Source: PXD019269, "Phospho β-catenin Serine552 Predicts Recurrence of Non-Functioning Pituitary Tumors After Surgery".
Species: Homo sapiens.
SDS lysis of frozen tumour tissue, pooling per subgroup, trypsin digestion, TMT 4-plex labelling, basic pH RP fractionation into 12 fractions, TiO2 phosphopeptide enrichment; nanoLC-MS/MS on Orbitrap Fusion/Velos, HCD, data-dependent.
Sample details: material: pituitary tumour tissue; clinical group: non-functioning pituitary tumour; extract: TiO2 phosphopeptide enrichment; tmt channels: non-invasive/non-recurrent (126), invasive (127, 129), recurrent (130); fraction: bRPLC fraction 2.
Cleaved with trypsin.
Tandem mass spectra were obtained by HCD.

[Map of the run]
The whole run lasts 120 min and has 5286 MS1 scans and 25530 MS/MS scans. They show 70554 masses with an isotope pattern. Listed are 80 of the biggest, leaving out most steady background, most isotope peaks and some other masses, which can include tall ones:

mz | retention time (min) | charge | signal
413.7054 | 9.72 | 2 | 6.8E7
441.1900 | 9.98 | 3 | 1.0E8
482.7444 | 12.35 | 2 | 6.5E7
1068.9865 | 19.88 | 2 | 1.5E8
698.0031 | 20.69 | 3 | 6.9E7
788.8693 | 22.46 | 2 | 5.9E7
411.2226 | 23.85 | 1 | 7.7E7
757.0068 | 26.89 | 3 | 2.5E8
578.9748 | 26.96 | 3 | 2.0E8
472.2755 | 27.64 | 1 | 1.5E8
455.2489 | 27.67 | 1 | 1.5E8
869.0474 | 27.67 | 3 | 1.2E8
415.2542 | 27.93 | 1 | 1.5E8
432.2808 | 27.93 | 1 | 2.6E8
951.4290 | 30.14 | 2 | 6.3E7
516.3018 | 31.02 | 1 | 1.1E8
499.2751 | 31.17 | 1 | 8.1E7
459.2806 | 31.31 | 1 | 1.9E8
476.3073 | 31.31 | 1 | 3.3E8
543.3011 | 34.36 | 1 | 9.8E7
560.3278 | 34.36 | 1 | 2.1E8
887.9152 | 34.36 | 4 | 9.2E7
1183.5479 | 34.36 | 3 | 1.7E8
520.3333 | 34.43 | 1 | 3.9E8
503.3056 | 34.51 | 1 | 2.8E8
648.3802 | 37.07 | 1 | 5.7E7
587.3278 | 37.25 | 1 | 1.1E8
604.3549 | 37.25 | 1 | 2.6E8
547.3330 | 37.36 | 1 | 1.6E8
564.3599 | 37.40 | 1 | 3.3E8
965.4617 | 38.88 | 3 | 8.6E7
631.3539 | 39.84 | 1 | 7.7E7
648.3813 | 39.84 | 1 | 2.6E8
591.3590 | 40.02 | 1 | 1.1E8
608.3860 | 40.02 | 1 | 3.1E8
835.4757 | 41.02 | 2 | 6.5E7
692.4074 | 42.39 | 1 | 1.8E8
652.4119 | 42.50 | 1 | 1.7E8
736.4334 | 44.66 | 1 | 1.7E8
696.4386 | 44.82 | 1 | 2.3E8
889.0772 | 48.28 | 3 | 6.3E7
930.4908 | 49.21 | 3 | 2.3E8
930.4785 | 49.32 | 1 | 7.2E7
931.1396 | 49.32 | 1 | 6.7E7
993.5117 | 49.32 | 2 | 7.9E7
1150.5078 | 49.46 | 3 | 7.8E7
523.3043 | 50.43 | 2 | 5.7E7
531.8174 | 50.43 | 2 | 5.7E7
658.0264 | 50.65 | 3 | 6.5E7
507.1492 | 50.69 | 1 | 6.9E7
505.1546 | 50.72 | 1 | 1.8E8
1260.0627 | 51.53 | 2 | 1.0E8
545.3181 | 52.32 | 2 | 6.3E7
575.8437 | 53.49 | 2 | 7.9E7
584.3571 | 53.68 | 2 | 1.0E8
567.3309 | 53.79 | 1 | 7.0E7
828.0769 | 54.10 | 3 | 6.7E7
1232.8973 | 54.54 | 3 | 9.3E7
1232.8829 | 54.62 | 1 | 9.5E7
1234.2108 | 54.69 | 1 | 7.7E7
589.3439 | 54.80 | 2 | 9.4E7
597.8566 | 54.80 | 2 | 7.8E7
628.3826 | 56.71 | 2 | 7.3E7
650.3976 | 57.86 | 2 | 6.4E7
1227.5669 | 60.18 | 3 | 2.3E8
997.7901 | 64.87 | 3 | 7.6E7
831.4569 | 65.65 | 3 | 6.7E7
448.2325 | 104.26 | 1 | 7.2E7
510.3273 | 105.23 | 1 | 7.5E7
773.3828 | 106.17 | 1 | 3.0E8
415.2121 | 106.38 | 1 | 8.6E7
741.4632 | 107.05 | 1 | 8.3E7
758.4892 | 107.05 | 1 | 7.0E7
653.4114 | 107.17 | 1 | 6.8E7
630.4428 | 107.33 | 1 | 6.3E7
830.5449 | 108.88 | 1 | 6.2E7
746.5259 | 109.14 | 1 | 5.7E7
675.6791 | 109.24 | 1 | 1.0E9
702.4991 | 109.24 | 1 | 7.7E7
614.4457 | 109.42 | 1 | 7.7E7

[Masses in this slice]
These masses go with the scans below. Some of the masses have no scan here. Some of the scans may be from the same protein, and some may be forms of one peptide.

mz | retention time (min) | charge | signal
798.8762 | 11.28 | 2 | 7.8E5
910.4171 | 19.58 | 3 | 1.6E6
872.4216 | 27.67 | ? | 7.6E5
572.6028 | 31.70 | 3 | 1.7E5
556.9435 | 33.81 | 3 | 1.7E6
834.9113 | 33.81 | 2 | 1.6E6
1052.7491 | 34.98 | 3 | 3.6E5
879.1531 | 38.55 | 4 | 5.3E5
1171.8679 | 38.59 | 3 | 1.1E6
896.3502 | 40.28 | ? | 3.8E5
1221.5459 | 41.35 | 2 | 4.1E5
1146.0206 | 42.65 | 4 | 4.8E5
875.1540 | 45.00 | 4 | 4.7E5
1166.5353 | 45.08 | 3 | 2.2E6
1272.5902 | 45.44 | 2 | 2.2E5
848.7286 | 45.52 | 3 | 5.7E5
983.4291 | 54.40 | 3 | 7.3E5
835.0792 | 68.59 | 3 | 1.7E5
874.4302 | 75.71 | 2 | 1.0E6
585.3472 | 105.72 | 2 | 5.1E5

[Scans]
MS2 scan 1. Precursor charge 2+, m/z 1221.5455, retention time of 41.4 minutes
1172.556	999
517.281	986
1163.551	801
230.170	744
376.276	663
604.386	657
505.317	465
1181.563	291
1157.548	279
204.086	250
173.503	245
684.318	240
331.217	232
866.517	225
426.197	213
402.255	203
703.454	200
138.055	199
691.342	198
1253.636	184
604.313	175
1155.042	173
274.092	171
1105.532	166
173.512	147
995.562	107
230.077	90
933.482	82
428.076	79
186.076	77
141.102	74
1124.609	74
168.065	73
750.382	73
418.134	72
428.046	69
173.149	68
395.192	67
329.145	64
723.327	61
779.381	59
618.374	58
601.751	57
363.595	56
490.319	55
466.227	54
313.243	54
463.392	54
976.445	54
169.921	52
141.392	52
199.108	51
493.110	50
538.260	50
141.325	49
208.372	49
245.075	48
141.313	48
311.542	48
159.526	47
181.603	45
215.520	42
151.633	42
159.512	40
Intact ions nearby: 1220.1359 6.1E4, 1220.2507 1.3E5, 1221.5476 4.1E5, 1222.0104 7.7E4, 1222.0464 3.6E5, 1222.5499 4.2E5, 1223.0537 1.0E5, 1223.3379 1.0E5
Call: (tmt)-TADSSS(ph)SEDEEEYVVEK(tmt)
Conf.: 0.65
Close rivals: (tmt)-TADSSSS(ph)EDEEEYVVEK(tmt) (0.25)
The doubt is over which residue is modified.
Source protein: Chromobox protein homolog 5 (CBX5, P45973)
Assigned peaks for the first candidate: 376.276 = y1+ | 505.317 = y2+ | 604.386 = y3+ | 703.454 = y4+ | 866.517 = y5+ | 995.562 = y6+ | 1124.609 = y7+ | 1253.636 = y8+ | 331.217 = b1+ | 402.255 = b2+ | 517.281 = b3+ | 604.313 = b4+ | 691.342 = b5+ | 976.445 = b8-H3PO4+ | 1172.556 = p-H3PO4++ | 245.075 = int(ED) | 230.170 = intact tag

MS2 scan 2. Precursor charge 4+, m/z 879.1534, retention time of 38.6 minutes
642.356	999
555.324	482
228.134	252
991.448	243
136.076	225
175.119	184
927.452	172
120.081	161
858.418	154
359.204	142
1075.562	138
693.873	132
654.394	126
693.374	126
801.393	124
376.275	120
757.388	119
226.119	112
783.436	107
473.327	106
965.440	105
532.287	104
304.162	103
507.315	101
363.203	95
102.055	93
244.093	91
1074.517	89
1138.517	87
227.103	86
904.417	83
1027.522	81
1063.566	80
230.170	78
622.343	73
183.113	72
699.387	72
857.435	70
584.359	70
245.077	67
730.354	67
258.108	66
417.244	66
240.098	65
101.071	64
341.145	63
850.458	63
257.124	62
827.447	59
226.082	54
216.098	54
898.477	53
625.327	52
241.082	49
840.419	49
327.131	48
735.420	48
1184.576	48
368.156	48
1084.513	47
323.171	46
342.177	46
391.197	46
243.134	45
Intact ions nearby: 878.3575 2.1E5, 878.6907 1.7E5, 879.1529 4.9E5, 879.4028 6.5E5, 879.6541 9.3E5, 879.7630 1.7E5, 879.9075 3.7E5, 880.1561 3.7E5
Call: AGVYPEK(tmt)DQAENEDGAQENTFSM(ox)DPQLER
Conf.: 0.90
Source protein: Dynamin-2 (DNM2, P50570)
Assigned peaks: 175.119 = y1+ | 304.162 = y2+ | 417.244 = y3+ | 642.356 = y5+ | 757.388 = y6+ | 904.417 = y7+ | 991.448 = y8+ | 1138.517 = y9+ | 228.134 = b3+ | 391.197 = b4+ | 625.327 = y5-NH3+ | 840.419 = y7-CH4SO+ | 927.452 = y8-CH4SO+ | 1074.517 = y9-CH4SO+ | 101.071 = a2+ | 363.203 = a4+ | 244.093 = int(DGA) | 257.124 = int(GAQ) | 341.145 = int(DPQ) | 584.359 = int(PEK(tmt)) | 699.387 = int(PEK(tmt)D) | 827.447 = int(PEK(tmt)DQ) | 898.477 = int(PEK(tmt)DQA) | 102.055 = imm(E) | 120.081 = imm(F) | 136.076 = imm(Y) | 230.170 = intact tag

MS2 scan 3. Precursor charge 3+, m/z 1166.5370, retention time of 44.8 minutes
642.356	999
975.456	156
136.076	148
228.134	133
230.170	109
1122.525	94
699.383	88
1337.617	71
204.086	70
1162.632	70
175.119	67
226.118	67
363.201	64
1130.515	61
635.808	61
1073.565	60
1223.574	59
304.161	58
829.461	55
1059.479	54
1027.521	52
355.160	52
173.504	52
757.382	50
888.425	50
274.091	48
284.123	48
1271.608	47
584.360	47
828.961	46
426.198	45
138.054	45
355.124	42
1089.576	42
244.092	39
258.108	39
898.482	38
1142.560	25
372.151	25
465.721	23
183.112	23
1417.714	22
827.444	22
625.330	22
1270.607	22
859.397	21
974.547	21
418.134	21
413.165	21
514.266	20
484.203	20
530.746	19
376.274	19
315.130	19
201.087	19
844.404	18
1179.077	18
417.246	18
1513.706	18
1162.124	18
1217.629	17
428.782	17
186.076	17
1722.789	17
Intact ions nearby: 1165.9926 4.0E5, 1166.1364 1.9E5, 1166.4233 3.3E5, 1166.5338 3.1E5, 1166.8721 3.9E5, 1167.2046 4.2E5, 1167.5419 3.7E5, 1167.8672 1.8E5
Against scan 2, the neutral mass is about 16.00 Da lighter. Shared peaks include that scan's b3+, y1+, y2+, y3+, y5+ and y6+. Moved by the same mass: that scan's y7+ to 888.425, y8+ to 975.456, y9+ to 1122.525.
Call: AGVYPEK(tmt)DQAENEDGAQENTFSMDPQLER
Conf.: 0.99
Source protein: Dynamin-2 (DNM2, P50570)
Assigned peaks: 175.119 = y1+ | 304.161 = y2+ | 417.246 = y3+ | 642.356 = y5+ | 757.382 = y6+ | 888.425 = y7+ | 975.456 = y8+ | 1122.525 = y9+ | 1223.574 = y10+ | 1337.617 = y11+ | 1722.789 = y15+ | 228.134 = b3+ | 974.547 = b7+ | 1089.576 = b8+ | 1217.629 = b9+ | 1417.714 = b11+ | 625.330 = y5-NH3+ | 201.087 = int(AE) | 226.118 = int(PQ) | 244.092 = int(DQ) | 258.108 = int(QE) | 315.130 = int(DQA) | 372.151 = int(QEN) | 584.360 = int(PEK(tmt)) | 699.383 = int(PEK(tmt)D) | 827.444 = int(PEK(tmt)DQ) | 898.482 = int(PEK(tmt)DQA) | 136.076 = imm(Y) | 230.170 = intact tag

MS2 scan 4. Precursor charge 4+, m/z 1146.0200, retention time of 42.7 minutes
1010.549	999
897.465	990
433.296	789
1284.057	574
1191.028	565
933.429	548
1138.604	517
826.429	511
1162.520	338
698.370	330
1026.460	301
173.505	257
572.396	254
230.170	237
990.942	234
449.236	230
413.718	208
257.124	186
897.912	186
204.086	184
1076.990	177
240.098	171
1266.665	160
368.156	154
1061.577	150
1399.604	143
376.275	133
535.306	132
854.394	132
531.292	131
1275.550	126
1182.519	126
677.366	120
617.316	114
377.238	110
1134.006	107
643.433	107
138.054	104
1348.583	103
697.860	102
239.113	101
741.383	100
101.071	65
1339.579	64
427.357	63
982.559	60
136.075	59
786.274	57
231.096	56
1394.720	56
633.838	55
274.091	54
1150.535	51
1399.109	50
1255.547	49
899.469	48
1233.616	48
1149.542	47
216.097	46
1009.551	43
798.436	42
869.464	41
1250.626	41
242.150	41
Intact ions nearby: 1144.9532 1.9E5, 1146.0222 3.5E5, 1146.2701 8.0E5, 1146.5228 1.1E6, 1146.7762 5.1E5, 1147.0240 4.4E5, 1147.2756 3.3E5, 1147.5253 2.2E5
Call: (tmt)-FTGYQAIQQQSSSETEGEGGNTADASSEEEGDRVEEDGK(tmt)
Conf.: 0.99
Source protein: Hepatoma-derived growth factor-related protein 3 (HDGFL3, Q9Y3E1)
Assigned peaks: 376.275 = y1+ | 433.296 = y2+ | 677.366 = y4+ | 1061.577 = y7+ | 531.292 = y7++ | 1233.616 = y9+ | 617.316 = y9++ | 854.394 = y13++ | 897.912 = y14++ | 933.429 = y15++ | 990.942 = y16++ | 1026.460 = y17++ | 1076.990 = y18++ | 1134.006 = y19++ | 1162.520 = y20++ | 1191.028 = y21++ | 1255.547 = y22++ | 1284.057 = y23++ | 1348.583 = y24++ | 1399.109 = y25++ | 377.238 = b1+ | 535.306 = b3+ | 698.370 = b4+ | 826.429 = b5+ | 897.465 = b6+ | 1010.549 = b7+ | 1138.604 = b8+ | 1266.665 = b9+ | 1394.720 = b10+ | 1182.519 = y21-NH3++ | 1275.550 = y23-NH3++ | 1339.579 = y24-H2O++ | 798.436 = a5+ | 982.559 = a7+ | 216.097 = int(QS) | 231.096 = int(ET) | 242.150 = int(IQ) | 257.124 = int(QQ) | 101.071 = imm(Q) | 136.075 = imm(Y) | 230.170 = intact tag | 1399.604 = y25++ 13C

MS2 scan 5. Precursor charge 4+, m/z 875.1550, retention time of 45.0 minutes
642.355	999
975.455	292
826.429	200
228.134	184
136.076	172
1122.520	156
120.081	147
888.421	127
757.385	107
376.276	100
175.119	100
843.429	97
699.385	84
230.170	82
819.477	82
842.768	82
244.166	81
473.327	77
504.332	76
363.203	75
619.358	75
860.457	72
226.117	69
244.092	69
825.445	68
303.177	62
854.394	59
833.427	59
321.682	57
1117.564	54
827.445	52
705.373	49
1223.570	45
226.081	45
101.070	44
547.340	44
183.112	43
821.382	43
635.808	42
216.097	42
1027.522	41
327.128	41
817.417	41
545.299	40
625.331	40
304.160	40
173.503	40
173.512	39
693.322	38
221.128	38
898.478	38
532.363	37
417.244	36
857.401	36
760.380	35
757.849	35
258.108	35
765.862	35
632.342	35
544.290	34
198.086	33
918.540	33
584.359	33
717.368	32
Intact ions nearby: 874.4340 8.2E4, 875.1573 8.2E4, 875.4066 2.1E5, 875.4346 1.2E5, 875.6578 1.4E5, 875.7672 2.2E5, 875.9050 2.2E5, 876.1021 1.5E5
Same neutral mass as scan 3, in a different charge state and at about the same time. The peaks in common include scan 3's y2+, y3+, y5+, y6+, y7+, y8+, y9+ and y10+.
Call: AGVYPEK(tmt)DQAENEDGAQENTFSMDPQLER
Conf.: 0.90
Source protein: Dynamin-2 (DNM2, P50570)
Assigned peaks: 175.119 = y1+ | 304.160 = y2+ | 417.244 = y3+ | 545.299 = y4+ | 642.355 = y5+ | 321.682 = y5++ | 757.385 = y6+ | 888.421 = y7+ | 975.455 = y8+ | 1122.520 = y9+ | 1223.570 = y10+ | 228.134 = b3+ | 625.331 = y5-NH3+ | 101.070 = a2+ | 198.086 = int(NT-H2O) | 216.097 = int(NT) | 226.117 = int(PQ) | 244.092 = int(DQ) | 258.108 = int(QE) | 584.359 = int(PEK(tmt)) | 699.385 = int(PEK(tmt)D) | 827.445 = int(PEK(tmt)DQ) | 898.478 = int(PEK(tmt)DQA) | 120.081 = imm(F) | 136.076 = imm(Y) | 230.170 = intact tag

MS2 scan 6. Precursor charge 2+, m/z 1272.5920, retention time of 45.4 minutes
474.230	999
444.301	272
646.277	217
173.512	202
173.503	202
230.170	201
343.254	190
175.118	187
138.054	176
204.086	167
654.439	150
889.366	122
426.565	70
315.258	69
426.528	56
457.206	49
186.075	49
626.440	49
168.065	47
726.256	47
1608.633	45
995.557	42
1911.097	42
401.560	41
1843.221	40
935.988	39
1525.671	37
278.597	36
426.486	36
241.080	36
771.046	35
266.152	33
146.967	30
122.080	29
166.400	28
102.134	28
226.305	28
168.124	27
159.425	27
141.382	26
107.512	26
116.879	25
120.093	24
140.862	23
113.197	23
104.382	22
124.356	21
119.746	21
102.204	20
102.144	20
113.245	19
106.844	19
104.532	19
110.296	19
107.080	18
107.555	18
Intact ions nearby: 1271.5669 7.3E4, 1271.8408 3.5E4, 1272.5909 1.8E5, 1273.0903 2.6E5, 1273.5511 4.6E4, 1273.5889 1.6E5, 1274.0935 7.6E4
Call: (tmt)-LTPLPEDNSMNVDQDGDPSDR
Conf.: 0.90
Source protein: DNA-dependent protein kinase catalytic subunit (PRKDC, P78527)
Assigned peaks: 175.118 = y1+ | 474.230 = y4+ | 646.277 = y6+ | 889.366 = y8+ | 343.254 = b1+ | 444.301 = b2+ | 654.439 = b4+ | 995.557 = b7+ | 457.206 = y4-NH3+ | 315.258 = a1+ | 626.440 = a4+ | 230.170 = intact tag

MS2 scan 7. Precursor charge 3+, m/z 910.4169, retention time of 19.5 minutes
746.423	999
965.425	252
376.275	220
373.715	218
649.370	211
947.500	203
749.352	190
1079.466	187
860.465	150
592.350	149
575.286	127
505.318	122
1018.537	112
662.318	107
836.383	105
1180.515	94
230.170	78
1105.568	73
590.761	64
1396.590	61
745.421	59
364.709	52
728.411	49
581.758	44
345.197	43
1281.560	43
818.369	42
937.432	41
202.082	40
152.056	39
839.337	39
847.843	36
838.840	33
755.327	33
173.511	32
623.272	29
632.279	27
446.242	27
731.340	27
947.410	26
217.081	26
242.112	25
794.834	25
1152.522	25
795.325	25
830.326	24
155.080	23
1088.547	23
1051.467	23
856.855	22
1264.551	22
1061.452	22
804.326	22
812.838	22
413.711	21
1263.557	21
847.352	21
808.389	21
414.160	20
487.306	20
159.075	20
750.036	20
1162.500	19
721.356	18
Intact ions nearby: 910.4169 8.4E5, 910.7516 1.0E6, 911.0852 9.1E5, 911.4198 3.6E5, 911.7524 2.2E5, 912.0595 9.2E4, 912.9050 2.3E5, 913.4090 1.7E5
Call: (tmt)-DTESSSENTTDNNSASNPGSEK(tmt)
Conf.: 0.99
Source protein: Trinucleotide repeat-containing gene 6B protein (TNRC6B, Q9UPQ9)
Assigned peaks: 376.275 = y1+ | 505.318 = y2+ | 592.350 = y3+ | 649.370 = y4+ | 746.423 = y5+ | 373.715 = y5++ | 860.465 = y6+ | 947.500 = y7+ | 1018.537 = y8+ | 1105.568 = y9+ | 345.197 = b1+ | 446.242 = b2+ | 575.286 = b3+ | 662.318 = b4+ | 749.352 = b5+ | 836.383 = b6+ | 965.425 = b7+ | 1079.466 = b8+ | 1180.515 = b9+ | 1281.560 = b10+ | 1396.590 = b11+ | 487.306 = y2-H2O+ | 728.411 = y5-H2O+ | 364.709 = y5-H2O++ | 1088.547 = y9-NH3+ | 731.340 = b5-H2O+ | 818.369 = b6-H2O+ | 947.410 = b7-H2O+ | 1061.452 = b8-H2O+ | 1162.500 = b9-H2O+ | 1263.557 = b10-H2O+ | 721.356 = a5+ | 808.389 = a6+ | 937.432 = a7+ | 1051.467 = a8+ | 1152.522 = a9+ | 155.080 = int(PG) | 159.075 = int(SA) | 202.082 = int(NS) | 217.081 = int(ES) | 242.112 = int(PGS) | 230.170 = intact tag | 1264.551 = b10-H2O+ 13C

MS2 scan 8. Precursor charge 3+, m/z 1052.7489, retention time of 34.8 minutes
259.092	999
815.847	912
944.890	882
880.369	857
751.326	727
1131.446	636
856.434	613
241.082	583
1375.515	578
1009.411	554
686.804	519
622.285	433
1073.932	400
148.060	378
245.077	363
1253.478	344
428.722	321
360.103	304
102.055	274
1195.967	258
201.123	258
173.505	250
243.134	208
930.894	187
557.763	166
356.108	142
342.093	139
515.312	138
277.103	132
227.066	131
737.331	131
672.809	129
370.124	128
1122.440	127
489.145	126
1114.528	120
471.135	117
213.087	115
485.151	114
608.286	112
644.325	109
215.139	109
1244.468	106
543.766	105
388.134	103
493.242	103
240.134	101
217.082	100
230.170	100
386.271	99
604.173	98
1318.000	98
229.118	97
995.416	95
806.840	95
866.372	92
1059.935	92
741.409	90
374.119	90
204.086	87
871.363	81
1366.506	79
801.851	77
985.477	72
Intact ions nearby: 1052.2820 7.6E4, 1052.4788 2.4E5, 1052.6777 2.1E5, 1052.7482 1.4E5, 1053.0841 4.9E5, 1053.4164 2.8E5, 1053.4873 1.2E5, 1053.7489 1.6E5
Call: unassigned

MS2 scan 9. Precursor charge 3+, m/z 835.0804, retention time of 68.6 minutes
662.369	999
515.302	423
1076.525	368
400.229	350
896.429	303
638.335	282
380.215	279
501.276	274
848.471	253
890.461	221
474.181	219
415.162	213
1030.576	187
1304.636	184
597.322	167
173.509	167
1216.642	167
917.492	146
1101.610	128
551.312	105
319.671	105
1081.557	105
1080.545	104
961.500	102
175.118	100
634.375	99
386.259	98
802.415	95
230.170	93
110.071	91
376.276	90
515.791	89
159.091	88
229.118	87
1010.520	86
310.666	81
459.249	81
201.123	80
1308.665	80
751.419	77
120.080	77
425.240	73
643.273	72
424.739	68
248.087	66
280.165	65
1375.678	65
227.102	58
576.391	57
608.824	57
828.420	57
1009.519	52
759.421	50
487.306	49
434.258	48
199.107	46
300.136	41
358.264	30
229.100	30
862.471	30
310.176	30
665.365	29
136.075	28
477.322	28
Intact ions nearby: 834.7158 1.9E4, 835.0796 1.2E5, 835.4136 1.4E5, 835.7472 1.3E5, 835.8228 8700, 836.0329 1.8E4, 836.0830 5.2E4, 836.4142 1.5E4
Call: (tmt)-GVEFPMADLDALS(ph)PIHTPQR
Conf.: 0.99
Source protein: TOM1-like protein 2 (TOM1L2, Q6ZVM7)
Assigned peaks: 175.118 = y1+ | 400.229 = y3+ | 501.276 = y4+ | 638.335 = y5+ | 319.671 = y5++ | 751.419 = y6+ | 848.471 = y7+ | 424.739 = y7++ | 386.259 = b2+ | 515.302 = b3+ | 662.369 = b4+ | 759.421 = b5+ | 890.461 = b6+ | 961.500 = b7+ | 1076.525 = b8+ | 1304.636 = b10+ | 1375.678 = b11+ | 310.666 = y5-H2O++ | 917.492 = y8-H3PO4+ | 459.249 = y8-H3PO4++ | 1030.576 = y9-H3PO4+ | 515.791 = y9-H3PO4++ | 1101.610 = y10-H3PO4+ | 551.312 = y10-H3PO4++ | 1216.642 = y11-H3PO4+ | 608.824 = y11-H3PO4++ | 665.365 = y12-H3PO4++ | 358.264 = a2+ | 487.306 = a3+ | 634.375 = a4+ | 862.471 = a6+ | 802.415 = p-H3PO4+++ | 199.107 = int(TP) | 201.123 = int(VE-CO) | 229.100 = int(PM) | 229.118 = int(VE) | 300.136 = int(PMA) | 415.162 = int(PMAD) | 643.273 = int(PMADLD) | 110.071 = imm(H) | 120.080 = imm(F) | 230.170 = intact tag | 425.240 = y7++ 13C

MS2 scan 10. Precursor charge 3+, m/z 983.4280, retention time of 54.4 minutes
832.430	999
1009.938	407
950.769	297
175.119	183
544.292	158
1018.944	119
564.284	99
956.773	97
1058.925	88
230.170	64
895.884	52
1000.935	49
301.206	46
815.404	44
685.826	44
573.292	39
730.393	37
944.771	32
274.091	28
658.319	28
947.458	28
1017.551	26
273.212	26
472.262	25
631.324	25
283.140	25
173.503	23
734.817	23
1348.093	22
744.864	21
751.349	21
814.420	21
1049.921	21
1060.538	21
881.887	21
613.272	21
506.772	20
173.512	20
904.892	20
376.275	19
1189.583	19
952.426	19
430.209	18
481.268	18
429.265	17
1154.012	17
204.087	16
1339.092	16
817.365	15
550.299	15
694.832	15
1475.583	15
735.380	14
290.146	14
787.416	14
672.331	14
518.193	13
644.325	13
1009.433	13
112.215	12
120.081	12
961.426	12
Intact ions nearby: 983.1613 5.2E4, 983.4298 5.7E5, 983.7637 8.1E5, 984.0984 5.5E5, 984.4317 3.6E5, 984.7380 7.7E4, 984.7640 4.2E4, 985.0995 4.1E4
Call: (tmt)-AQDSVGRS(ph)DNEMC(cam)ELDPGQFIDR
Conf.: 0.99
Source protein: Prospero homeobox protein 1 (PROX1, Q92786)
Assigned peaks: 175.119 = y1+ | 290.146 = y2+ | 550.299 = y4+ | 735.380 = y6+ | 832.430 = y7+ | 947.458 = y8+ | 1060.538 = y9+ | 1189.583 = y10+ | 301.206 = b1+ | 429.265 = b2+ | 544.292 = b3+ | 631.324 = b4+ | 730.393 = b5+ | 787.416 = b6+ | 472.262 = b7++ | 613.272 = b9++ | 734.817 = b11++ | 1058.925 = b16++ | 814.420 = y7-H2O+ | 815.404 = y7-NH3+ | 1154.012 = y20-H3PO4++ | 506.772 = b8-H3PO4++ | 564.284 = b9-H3PO4++ | 685.826 = b11-H3PO4++ | 751.349 = b12-H3PO4++ | 895.884 = b14-H3PO4++ | 952.426 = b15-H3PO4++ | 1009.938 = b16-H3PO4++ | 1049.921 = b16-H2O++ | 273.212 = a1+ | 950.769 = p-H3PO4+++ | 283.140 = int(PGQ) | 430.209 = int(PGQF) | 518.193 = int(C(cam)ELD) | 658.319 = int(PGQFID) | 120.081 = imm(F) | 230.170 = intact tag

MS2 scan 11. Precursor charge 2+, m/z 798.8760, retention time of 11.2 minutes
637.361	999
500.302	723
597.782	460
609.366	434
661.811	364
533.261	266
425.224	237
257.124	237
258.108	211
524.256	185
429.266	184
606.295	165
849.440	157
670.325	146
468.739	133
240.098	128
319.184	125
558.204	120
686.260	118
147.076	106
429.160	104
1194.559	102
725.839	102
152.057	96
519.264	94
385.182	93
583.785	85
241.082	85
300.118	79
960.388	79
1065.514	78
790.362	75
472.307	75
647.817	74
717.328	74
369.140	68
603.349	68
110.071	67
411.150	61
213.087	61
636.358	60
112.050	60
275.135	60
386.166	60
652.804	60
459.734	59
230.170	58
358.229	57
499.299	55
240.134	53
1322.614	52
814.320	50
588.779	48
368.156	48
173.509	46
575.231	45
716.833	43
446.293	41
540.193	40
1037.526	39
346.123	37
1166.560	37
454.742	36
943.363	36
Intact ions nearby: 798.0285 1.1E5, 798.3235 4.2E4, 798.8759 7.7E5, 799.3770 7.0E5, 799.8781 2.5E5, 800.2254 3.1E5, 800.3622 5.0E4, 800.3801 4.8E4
Call: (tmt)-GAAAHPDSEEQQQ
Conf.: 0.99
Source protein: Talin-1 (TLN1, Q9Y490)
Assigned peaks: 147.076 = y1+ | 275.135 = y2+ | 960.388 = y8+ | 358.229 = b2+ | 429.266 = b3+ | 500.302 = b4+ | 637.361 = b5+ | 849.440 = b7+ | 425.224 = b7++ | 468.739 = b8++ | 1065.514 = b9+ | 533.261 = b9++ | 1194.559 = b10+ | 597.782 = b10++ | 1322.614 = b11+ | 661.811 = b11++ | 725.839 = b12++ | 257.124 = y2-H2O+ | 258.108 = y2-NH3+ | 385.182 = y3-H2O+ | 386.166 = y3-NH3+ | 943.363 = y8-NH3+ | 459.734 = b8-H2O++ | 524.256 = b9-H2O++ | 588.779 = b10-H2O++ | 652.804 = b11-H2O++ | 716.833 = b12-H2O++ | 717.328 = b12-NH3++ | 472.307 = a4+ | 609.366 = a5+ | 1037.526 = a9+ | 1166.560 = a10+ | 790.362 = p-NH3++ | 213.087 = int(PD) | 300.118 = int(PDS) | 346.123 = int(SEE) | 429.160 = int(PDSE) | 558.204 = int(PDSEE) | 686.260 = int(PDSEEQ) | 110.071 = imm(H) | 230.170 = intact tag

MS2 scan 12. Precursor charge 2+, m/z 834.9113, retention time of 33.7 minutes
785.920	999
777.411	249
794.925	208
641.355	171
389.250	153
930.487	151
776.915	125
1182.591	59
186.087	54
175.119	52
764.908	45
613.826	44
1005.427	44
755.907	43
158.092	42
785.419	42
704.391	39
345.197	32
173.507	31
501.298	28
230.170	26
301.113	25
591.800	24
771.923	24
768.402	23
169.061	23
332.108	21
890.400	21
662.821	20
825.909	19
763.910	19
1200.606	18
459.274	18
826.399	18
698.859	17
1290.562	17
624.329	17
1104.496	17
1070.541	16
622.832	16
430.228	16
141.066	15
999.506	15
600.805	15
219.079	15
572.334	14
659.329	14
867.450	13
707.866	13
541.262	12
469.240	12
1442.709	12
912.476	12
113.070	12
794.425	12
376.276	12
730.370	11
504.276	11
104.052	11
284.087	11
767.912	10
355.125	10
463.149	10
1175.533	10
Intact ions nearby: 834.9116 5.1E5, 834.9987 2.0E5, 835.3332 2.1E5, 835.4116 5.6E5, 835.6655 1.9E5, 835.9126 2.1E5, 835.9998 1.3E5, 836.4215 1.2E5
Call: (tmt)-DRAS(ph)PESLDLTR
Conf.: 0.99
Source protein: Prospero homeobox protein 1 (PROX1, Q92786)
Assigned peaks: 175.119 = y1+ | 389.250 = y3+ | 504.276 = y4+ | 704.391 = y6+ | 930.487 = y8+ | 662.821 = y11++ | 345.197 = b1+ | 501.298 = b2+ | 572.334 = b3+ | 158.092 = y1-NH3+ | 912.476 = y8-H2O+ | 999.506 = y9-H3PO4+ | 1070.541 = y10-H3PO4+ | 613.826 = y11-H3PO4++ | 641.355 = b4-H3PO4+ | 867.450 = b6-H3PO4+ | 1182.591 = b9-H3PO4+ | 591.800 = b9-H3PO4++ | 698.859 = b11-H3PO4++ | 785.920 = p-H3PO4++ | 825.909 = p-H2O++ | 826.399 = p-NH3++ | 230.170 = intact tag

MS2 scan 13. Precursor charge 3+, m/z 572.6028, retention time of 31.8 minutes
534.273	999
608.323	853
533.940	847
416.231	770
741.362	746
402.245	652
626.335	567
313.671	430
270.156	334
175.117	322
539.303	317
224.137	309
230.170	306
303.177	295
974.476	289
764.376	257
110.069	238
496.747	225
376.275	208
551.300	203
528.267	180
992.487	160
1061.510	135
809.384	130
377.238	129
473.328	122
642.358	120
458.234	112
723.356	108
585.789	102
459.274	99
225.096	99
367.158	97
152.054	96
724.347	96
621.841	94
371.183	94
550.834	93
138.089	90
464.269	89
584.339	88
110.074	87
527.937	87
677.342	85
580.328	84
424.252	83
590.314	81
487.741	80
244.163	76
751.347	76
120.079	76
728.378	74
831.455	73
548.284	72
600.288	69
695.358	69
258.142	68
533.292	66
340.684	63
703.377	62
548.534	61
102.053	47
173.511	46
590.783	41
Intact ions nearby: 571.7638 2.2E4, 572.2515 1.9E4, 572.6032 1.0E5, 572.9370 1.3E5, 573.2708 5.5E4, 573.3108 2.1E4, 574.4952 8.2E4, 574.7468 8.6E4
Call: (tmt)-FSSGSS(ph)IDSHVQR
Conf.: 0.90
Close rivals: (tmt)-FSSGS(ph)SIDSHVQR (0.10)
The doubt is over which residue is modified.
Source protein: Small G protein signaling modulator 2 (SGSM2, O43147)
Assigned peaks for the first candidate: 175.117 = y1+ | 303.177 = y2+ | 402.245 = y3+ | 539.303 = y4+ | 270.156 = y4++ | 626.335 = y5+ | 313.671 = y5++ | 741.362 = y6+ | 371.183 = y6++ | 377.238 = b1+ | 464.269 = b2+ | 551.300 = b3+ | 608.323 = b4+ | 695.358 = b5+ | 723.356 = y6-H2O+ | 533.292 = b3-H2O+ | 590.314 = b4-H2O+ | 677.342 = b5-H2O+ | 764.376 = b6-H3PO4+ | 992.487 = b8-H3PO4+ | 580.328 = a4+ | 225.096 = int(SH) | 110.069 = imm(H) | 120.079 = imm(F) | 230.170 = intact tag

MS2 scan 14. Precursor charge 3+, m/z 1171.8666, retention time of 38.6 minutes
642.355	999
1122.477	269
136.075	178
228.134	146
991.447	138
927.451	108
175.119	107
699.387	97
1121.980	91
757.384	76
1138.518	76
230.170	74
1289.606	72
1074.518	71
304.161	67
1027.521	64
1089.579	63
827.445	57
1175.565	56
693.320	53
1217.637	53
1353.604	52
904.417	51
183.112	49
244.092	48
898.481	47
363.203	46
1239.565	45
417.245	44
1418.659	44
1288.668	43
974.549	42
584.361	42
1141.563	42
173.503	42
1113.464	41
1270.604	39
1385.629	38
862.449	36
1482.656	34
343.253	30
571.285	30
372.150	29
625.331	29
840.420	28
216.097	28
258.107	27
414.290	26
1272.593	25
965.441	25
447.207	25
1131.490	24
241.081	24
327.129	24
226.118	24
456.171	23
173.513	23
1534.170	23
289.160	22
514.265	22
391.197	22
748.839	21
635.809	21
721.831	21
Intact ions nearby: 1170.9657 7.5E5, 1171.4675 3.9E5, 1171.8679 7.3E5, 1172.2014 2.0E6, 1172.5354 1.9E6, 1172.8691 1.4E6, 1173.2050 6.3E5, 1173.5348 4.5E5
The same neutral mass as scan 2, at another charge and at about the same time. Recurring here: that scan's y1+, y2+, y3+, y5+, y6+, y7+, y8+ and y9+.
Call: AGVYPEK(tmt)DQAENEDGAQENTFSM(ox)DPQLER
Conf.: 0.99
Source protein: Dynamin-2 (DNM2, P50570)
Assigned peaks: 175.119 = y1+ | 304.161 = y2+ | 417.245 = y3+ | 642.355 = y5+ | 757.384 = y6+ | 904.417 = y7+ | 991.447 = y8+ | 1138.518 = y9+ | 1239.565 = y10+ | 1353.604 = y11+ | 1482.656 = y12+ | 1113.464 = y19++ | 228.134 = b3+ | 391.197 = b4+ | 974.549 = b7+ | 1089.579 = b8+ | 1217.637 = b9+ | 1288.668 = b10+ | 625.331 = y5-NH3+ | 840.420 = y7-CH4SO+ | 927.451 = y8-CH4SO+ | 1074.518 = y9-CH4SO+ | 1175.565 = y10-CH4SO+ | 1289.606 = y11-CH4SO+ | 1418.659 = y12-CH4SO+ | 363.203 = a4+ | 216.097 = int(NT) | 226.118 = int(PQ) | 244.092 = int(DQ) | 258.107 = int(QE) | 372.150 = int(QEN) | 584.361 = int(PEK(tmt)) | 699.387 = int(PEK(tmt)D) | 827.445 = int(PEK(tmt)DQ) | 898.481 = int(PEK(tmt)DQA) | 136.075 = imm(Y) | 230.170 = intact tag

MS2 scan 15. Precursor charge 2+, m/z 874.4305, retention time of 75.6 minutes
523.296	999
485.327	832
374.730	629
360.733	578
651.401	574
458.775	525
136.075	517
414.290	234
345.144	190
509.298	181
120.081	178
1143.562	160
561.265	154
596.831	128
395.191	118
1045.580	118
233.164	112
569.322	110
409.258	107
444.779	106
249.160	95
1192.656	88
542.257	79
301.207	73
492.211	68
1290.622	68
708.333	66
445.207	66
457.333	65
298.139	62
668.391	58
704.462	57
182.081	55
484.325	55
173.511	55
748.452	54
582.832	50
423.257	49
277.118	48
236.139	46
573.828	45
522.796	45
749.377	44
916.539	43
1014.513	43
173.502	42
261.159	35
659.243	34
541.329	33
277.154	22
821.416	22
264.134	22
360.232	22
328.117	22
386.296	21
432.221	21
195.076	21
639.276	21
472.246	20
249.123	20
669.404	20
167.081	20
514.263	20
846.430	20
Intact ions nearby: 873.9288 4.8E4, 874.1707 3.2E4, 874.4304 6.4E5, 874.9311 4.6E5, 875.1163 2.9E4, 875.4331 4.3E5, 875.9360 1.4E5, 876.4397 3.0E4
Call: (tmt)-ALAPS(ph)PPAEFIYY
Conf.: 0.99
Source protein: Methyl-CpG-binding domain protein 1 (MBD1, Q9UIS9)
Assigned peaks: 182.081 = y1+ | 345.144 = y2+ | 301.207 = b1+ | 414.290 = b2+ | 485.327 = b3+ | 749.377 = b5+ | 846.430 = b6+ | 1014.513 = b8+ | 1143.562 = b9+ | 1290.622 = b10+ | 651.401 = b5-H3PO4+ | 748.452 = b6-H3PO4+ | 916.539 = b8-H3PO4+ | 1045.580 = b9-H3PO4+ | 1192.656 = b10-H3PO4+ | 386.296 = a2+ | 457.333 = a3+ | 298.139 = int(PAE) | 395.191 = int(PPAE) | 445.207 = int(PAEF) | 542.257 = int(PPAEF) | 659.243 = int(PS(ph)PPAE) | 120.081 = imm(F) | 136.075 = imm(Y)

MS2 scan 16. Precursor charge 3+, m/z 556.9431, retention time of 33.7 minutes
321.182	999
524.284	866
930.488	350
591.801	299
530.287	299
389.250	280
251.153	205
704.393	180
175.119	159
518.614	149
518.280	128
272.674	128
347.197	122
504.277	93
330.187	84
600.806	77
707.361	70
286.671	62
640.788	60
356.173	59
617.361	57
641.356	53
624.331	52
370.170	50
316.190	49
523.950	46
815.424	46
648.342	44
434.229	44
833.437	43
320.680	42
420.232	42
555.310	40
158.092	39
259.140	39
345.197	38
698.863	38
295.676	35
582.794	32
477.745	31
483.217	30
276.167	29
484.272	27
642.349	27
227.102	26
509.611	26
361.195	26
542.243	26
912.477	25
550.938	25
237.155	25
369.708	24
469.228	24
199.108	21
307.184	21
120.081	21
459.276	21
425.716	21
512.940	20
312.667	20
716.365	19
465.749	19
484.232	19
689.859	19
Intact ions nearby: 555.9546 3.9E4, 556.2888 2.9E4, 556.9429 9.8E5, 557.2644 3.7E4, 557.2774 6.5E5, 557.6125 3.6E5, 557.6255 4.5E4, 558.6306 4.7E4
The same neutral mass as scan 12, in a different charge state and at about the same time. Recurring here: scan 12's b1+, y1+, y3+, y4+, y6+ and y8+.
Call: (tmt)-DRAS(ph)PESLDLTR
Conf.: 0.99
Source protein: Prospero homeobox protein 1 (PROX1, Q92786)
Assigned peaks: 175.119 = y1+ | 276.167 = y2+ | 389.250 = y3+ | 504.277 = y4+ | 617.361 = y5+ | 704.393 = y6+ | 833.437 = y7+ | 930.488 = y8+ | 465.749 = y8++ | 345.197 = b1+ | 251.153 = b2++ | 286.671 = b3++ | 370.170 = b4++ | 483.217 = b6++ | 640.788 = b9++ | 158.092 = y1-NH3+ | 259.140 = y2-NH3+ | 815.424 = y7-H2O+ | 912.477 = y8-H2O+ | 484.272 = b2-NH3+ | 555.310 = b3-NH3+ | 641.356 = b4-H3PO4+ | 321.182 = b4-H3PO4++ | 369.708 = b5-H3PO4++ | 434.229 = b6-H3PO4++ | 477.745 = b7-H3PO4++ | 591.801 = b9-H3PO4++ | 648.342 = b10-H3PO4++ | 698.863 = b11-H3PO4++ | 524.284 = p-H3PO4+++ | 550.938 = p-H2O+++ | 199.108 = int(PE-CO) | 227.102 = int(PE) | 542.243 = int(PESLD)

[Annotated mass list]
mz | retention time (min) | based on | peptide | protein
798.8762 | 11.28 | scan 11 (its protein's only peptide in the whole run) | (tmt)-GAAAHPDSEEQQQ | TLN1 (rests on one peptide)
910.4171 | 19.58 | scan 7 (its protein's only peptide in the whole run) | (tmt)-DTESSSENTTDNNSASNPGSEK(tmt) | TNRC6B (rests on one peptide)
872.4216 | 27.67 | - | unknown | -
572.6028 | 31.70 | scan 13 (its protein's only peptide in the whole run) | (tmt)-FSSGSS(ph)IDSHVQR (site uncertain) | SGSM2 (rests on one peptide)
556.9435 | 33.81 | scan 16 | (tmt)-DRAS(ph)PESLDLTR | PROX1
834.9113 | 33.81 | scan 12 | (tmt)-DRAS(ph)PESLDLTR | PROX1
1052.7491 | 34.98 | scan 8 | unknown | -
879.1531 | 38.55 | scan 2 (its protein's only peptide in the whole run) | AGVYPEK(tmt)DQAENEDGAQENTFSM(ox)DPQLER | DNM2 (rests on one peptide)
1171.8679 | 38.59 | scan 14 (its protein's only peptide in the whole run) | AGVYPEK(tmt)DQAENEDGAQENTFSM(ox)DPQLER | DNM2 (rests on one peptide)
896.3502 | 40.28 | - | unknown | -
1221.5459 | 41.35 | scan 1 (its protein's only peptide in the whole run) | (tmt)-TADSSS(ph)SEDEEEYVVEK(tmt) (site uncertain) | CBX5 (rests on one peptide)
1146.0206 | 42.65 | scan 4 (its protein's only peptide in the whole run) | (tmt)-FTGYQAIQQQSSSETEGEGGNTADASSEEEGDRVEEDGK(tmt) | HDGFL3 (rests on one peptide)
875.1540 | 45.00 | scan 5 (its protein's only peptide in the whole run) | AGVYPEK(tmt)DQAENEDGAQENTFSMDPQLER | DNM2 (rests on one peptide)
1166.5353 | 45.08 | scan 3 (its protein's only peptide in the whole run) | AGVYPEK(tmt)DQAENEDGAQENTFSMDPQLER | DNM2 (rests on one peptide)
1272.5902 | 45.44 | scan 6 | (tmt)-LTPLPEDNSMNVDQDGDPSDR | PRKDC
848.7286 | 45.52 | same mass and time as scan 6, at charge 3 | (tmt)-LTPLPEDNSMNVDQDGDPSDR | PRKDC
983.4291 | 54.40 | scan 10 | (tmt)-AQDSVGRS(ph)DNEMC(cam)ELDPGQFIDR | PROX1
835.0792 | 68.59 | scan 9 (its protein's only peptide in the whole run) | (tmt)-GVEFPMADLDALS(ph)PIHTPQR | TOM1L2 (rests on one peptide)
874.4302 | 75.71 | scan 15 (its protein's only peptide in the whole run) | (tmt)-ALAPS(ph)PPAEFIYY | MBD1 (rests on one peptide)
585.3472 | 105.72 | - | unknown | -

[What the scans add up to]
- Scans 10, 12 and 16: 2 peptides of Prospero homeobox protein 1 (PROX1, Q92786). These scans cover residues 288-310 and 508-519 of its 737 residues.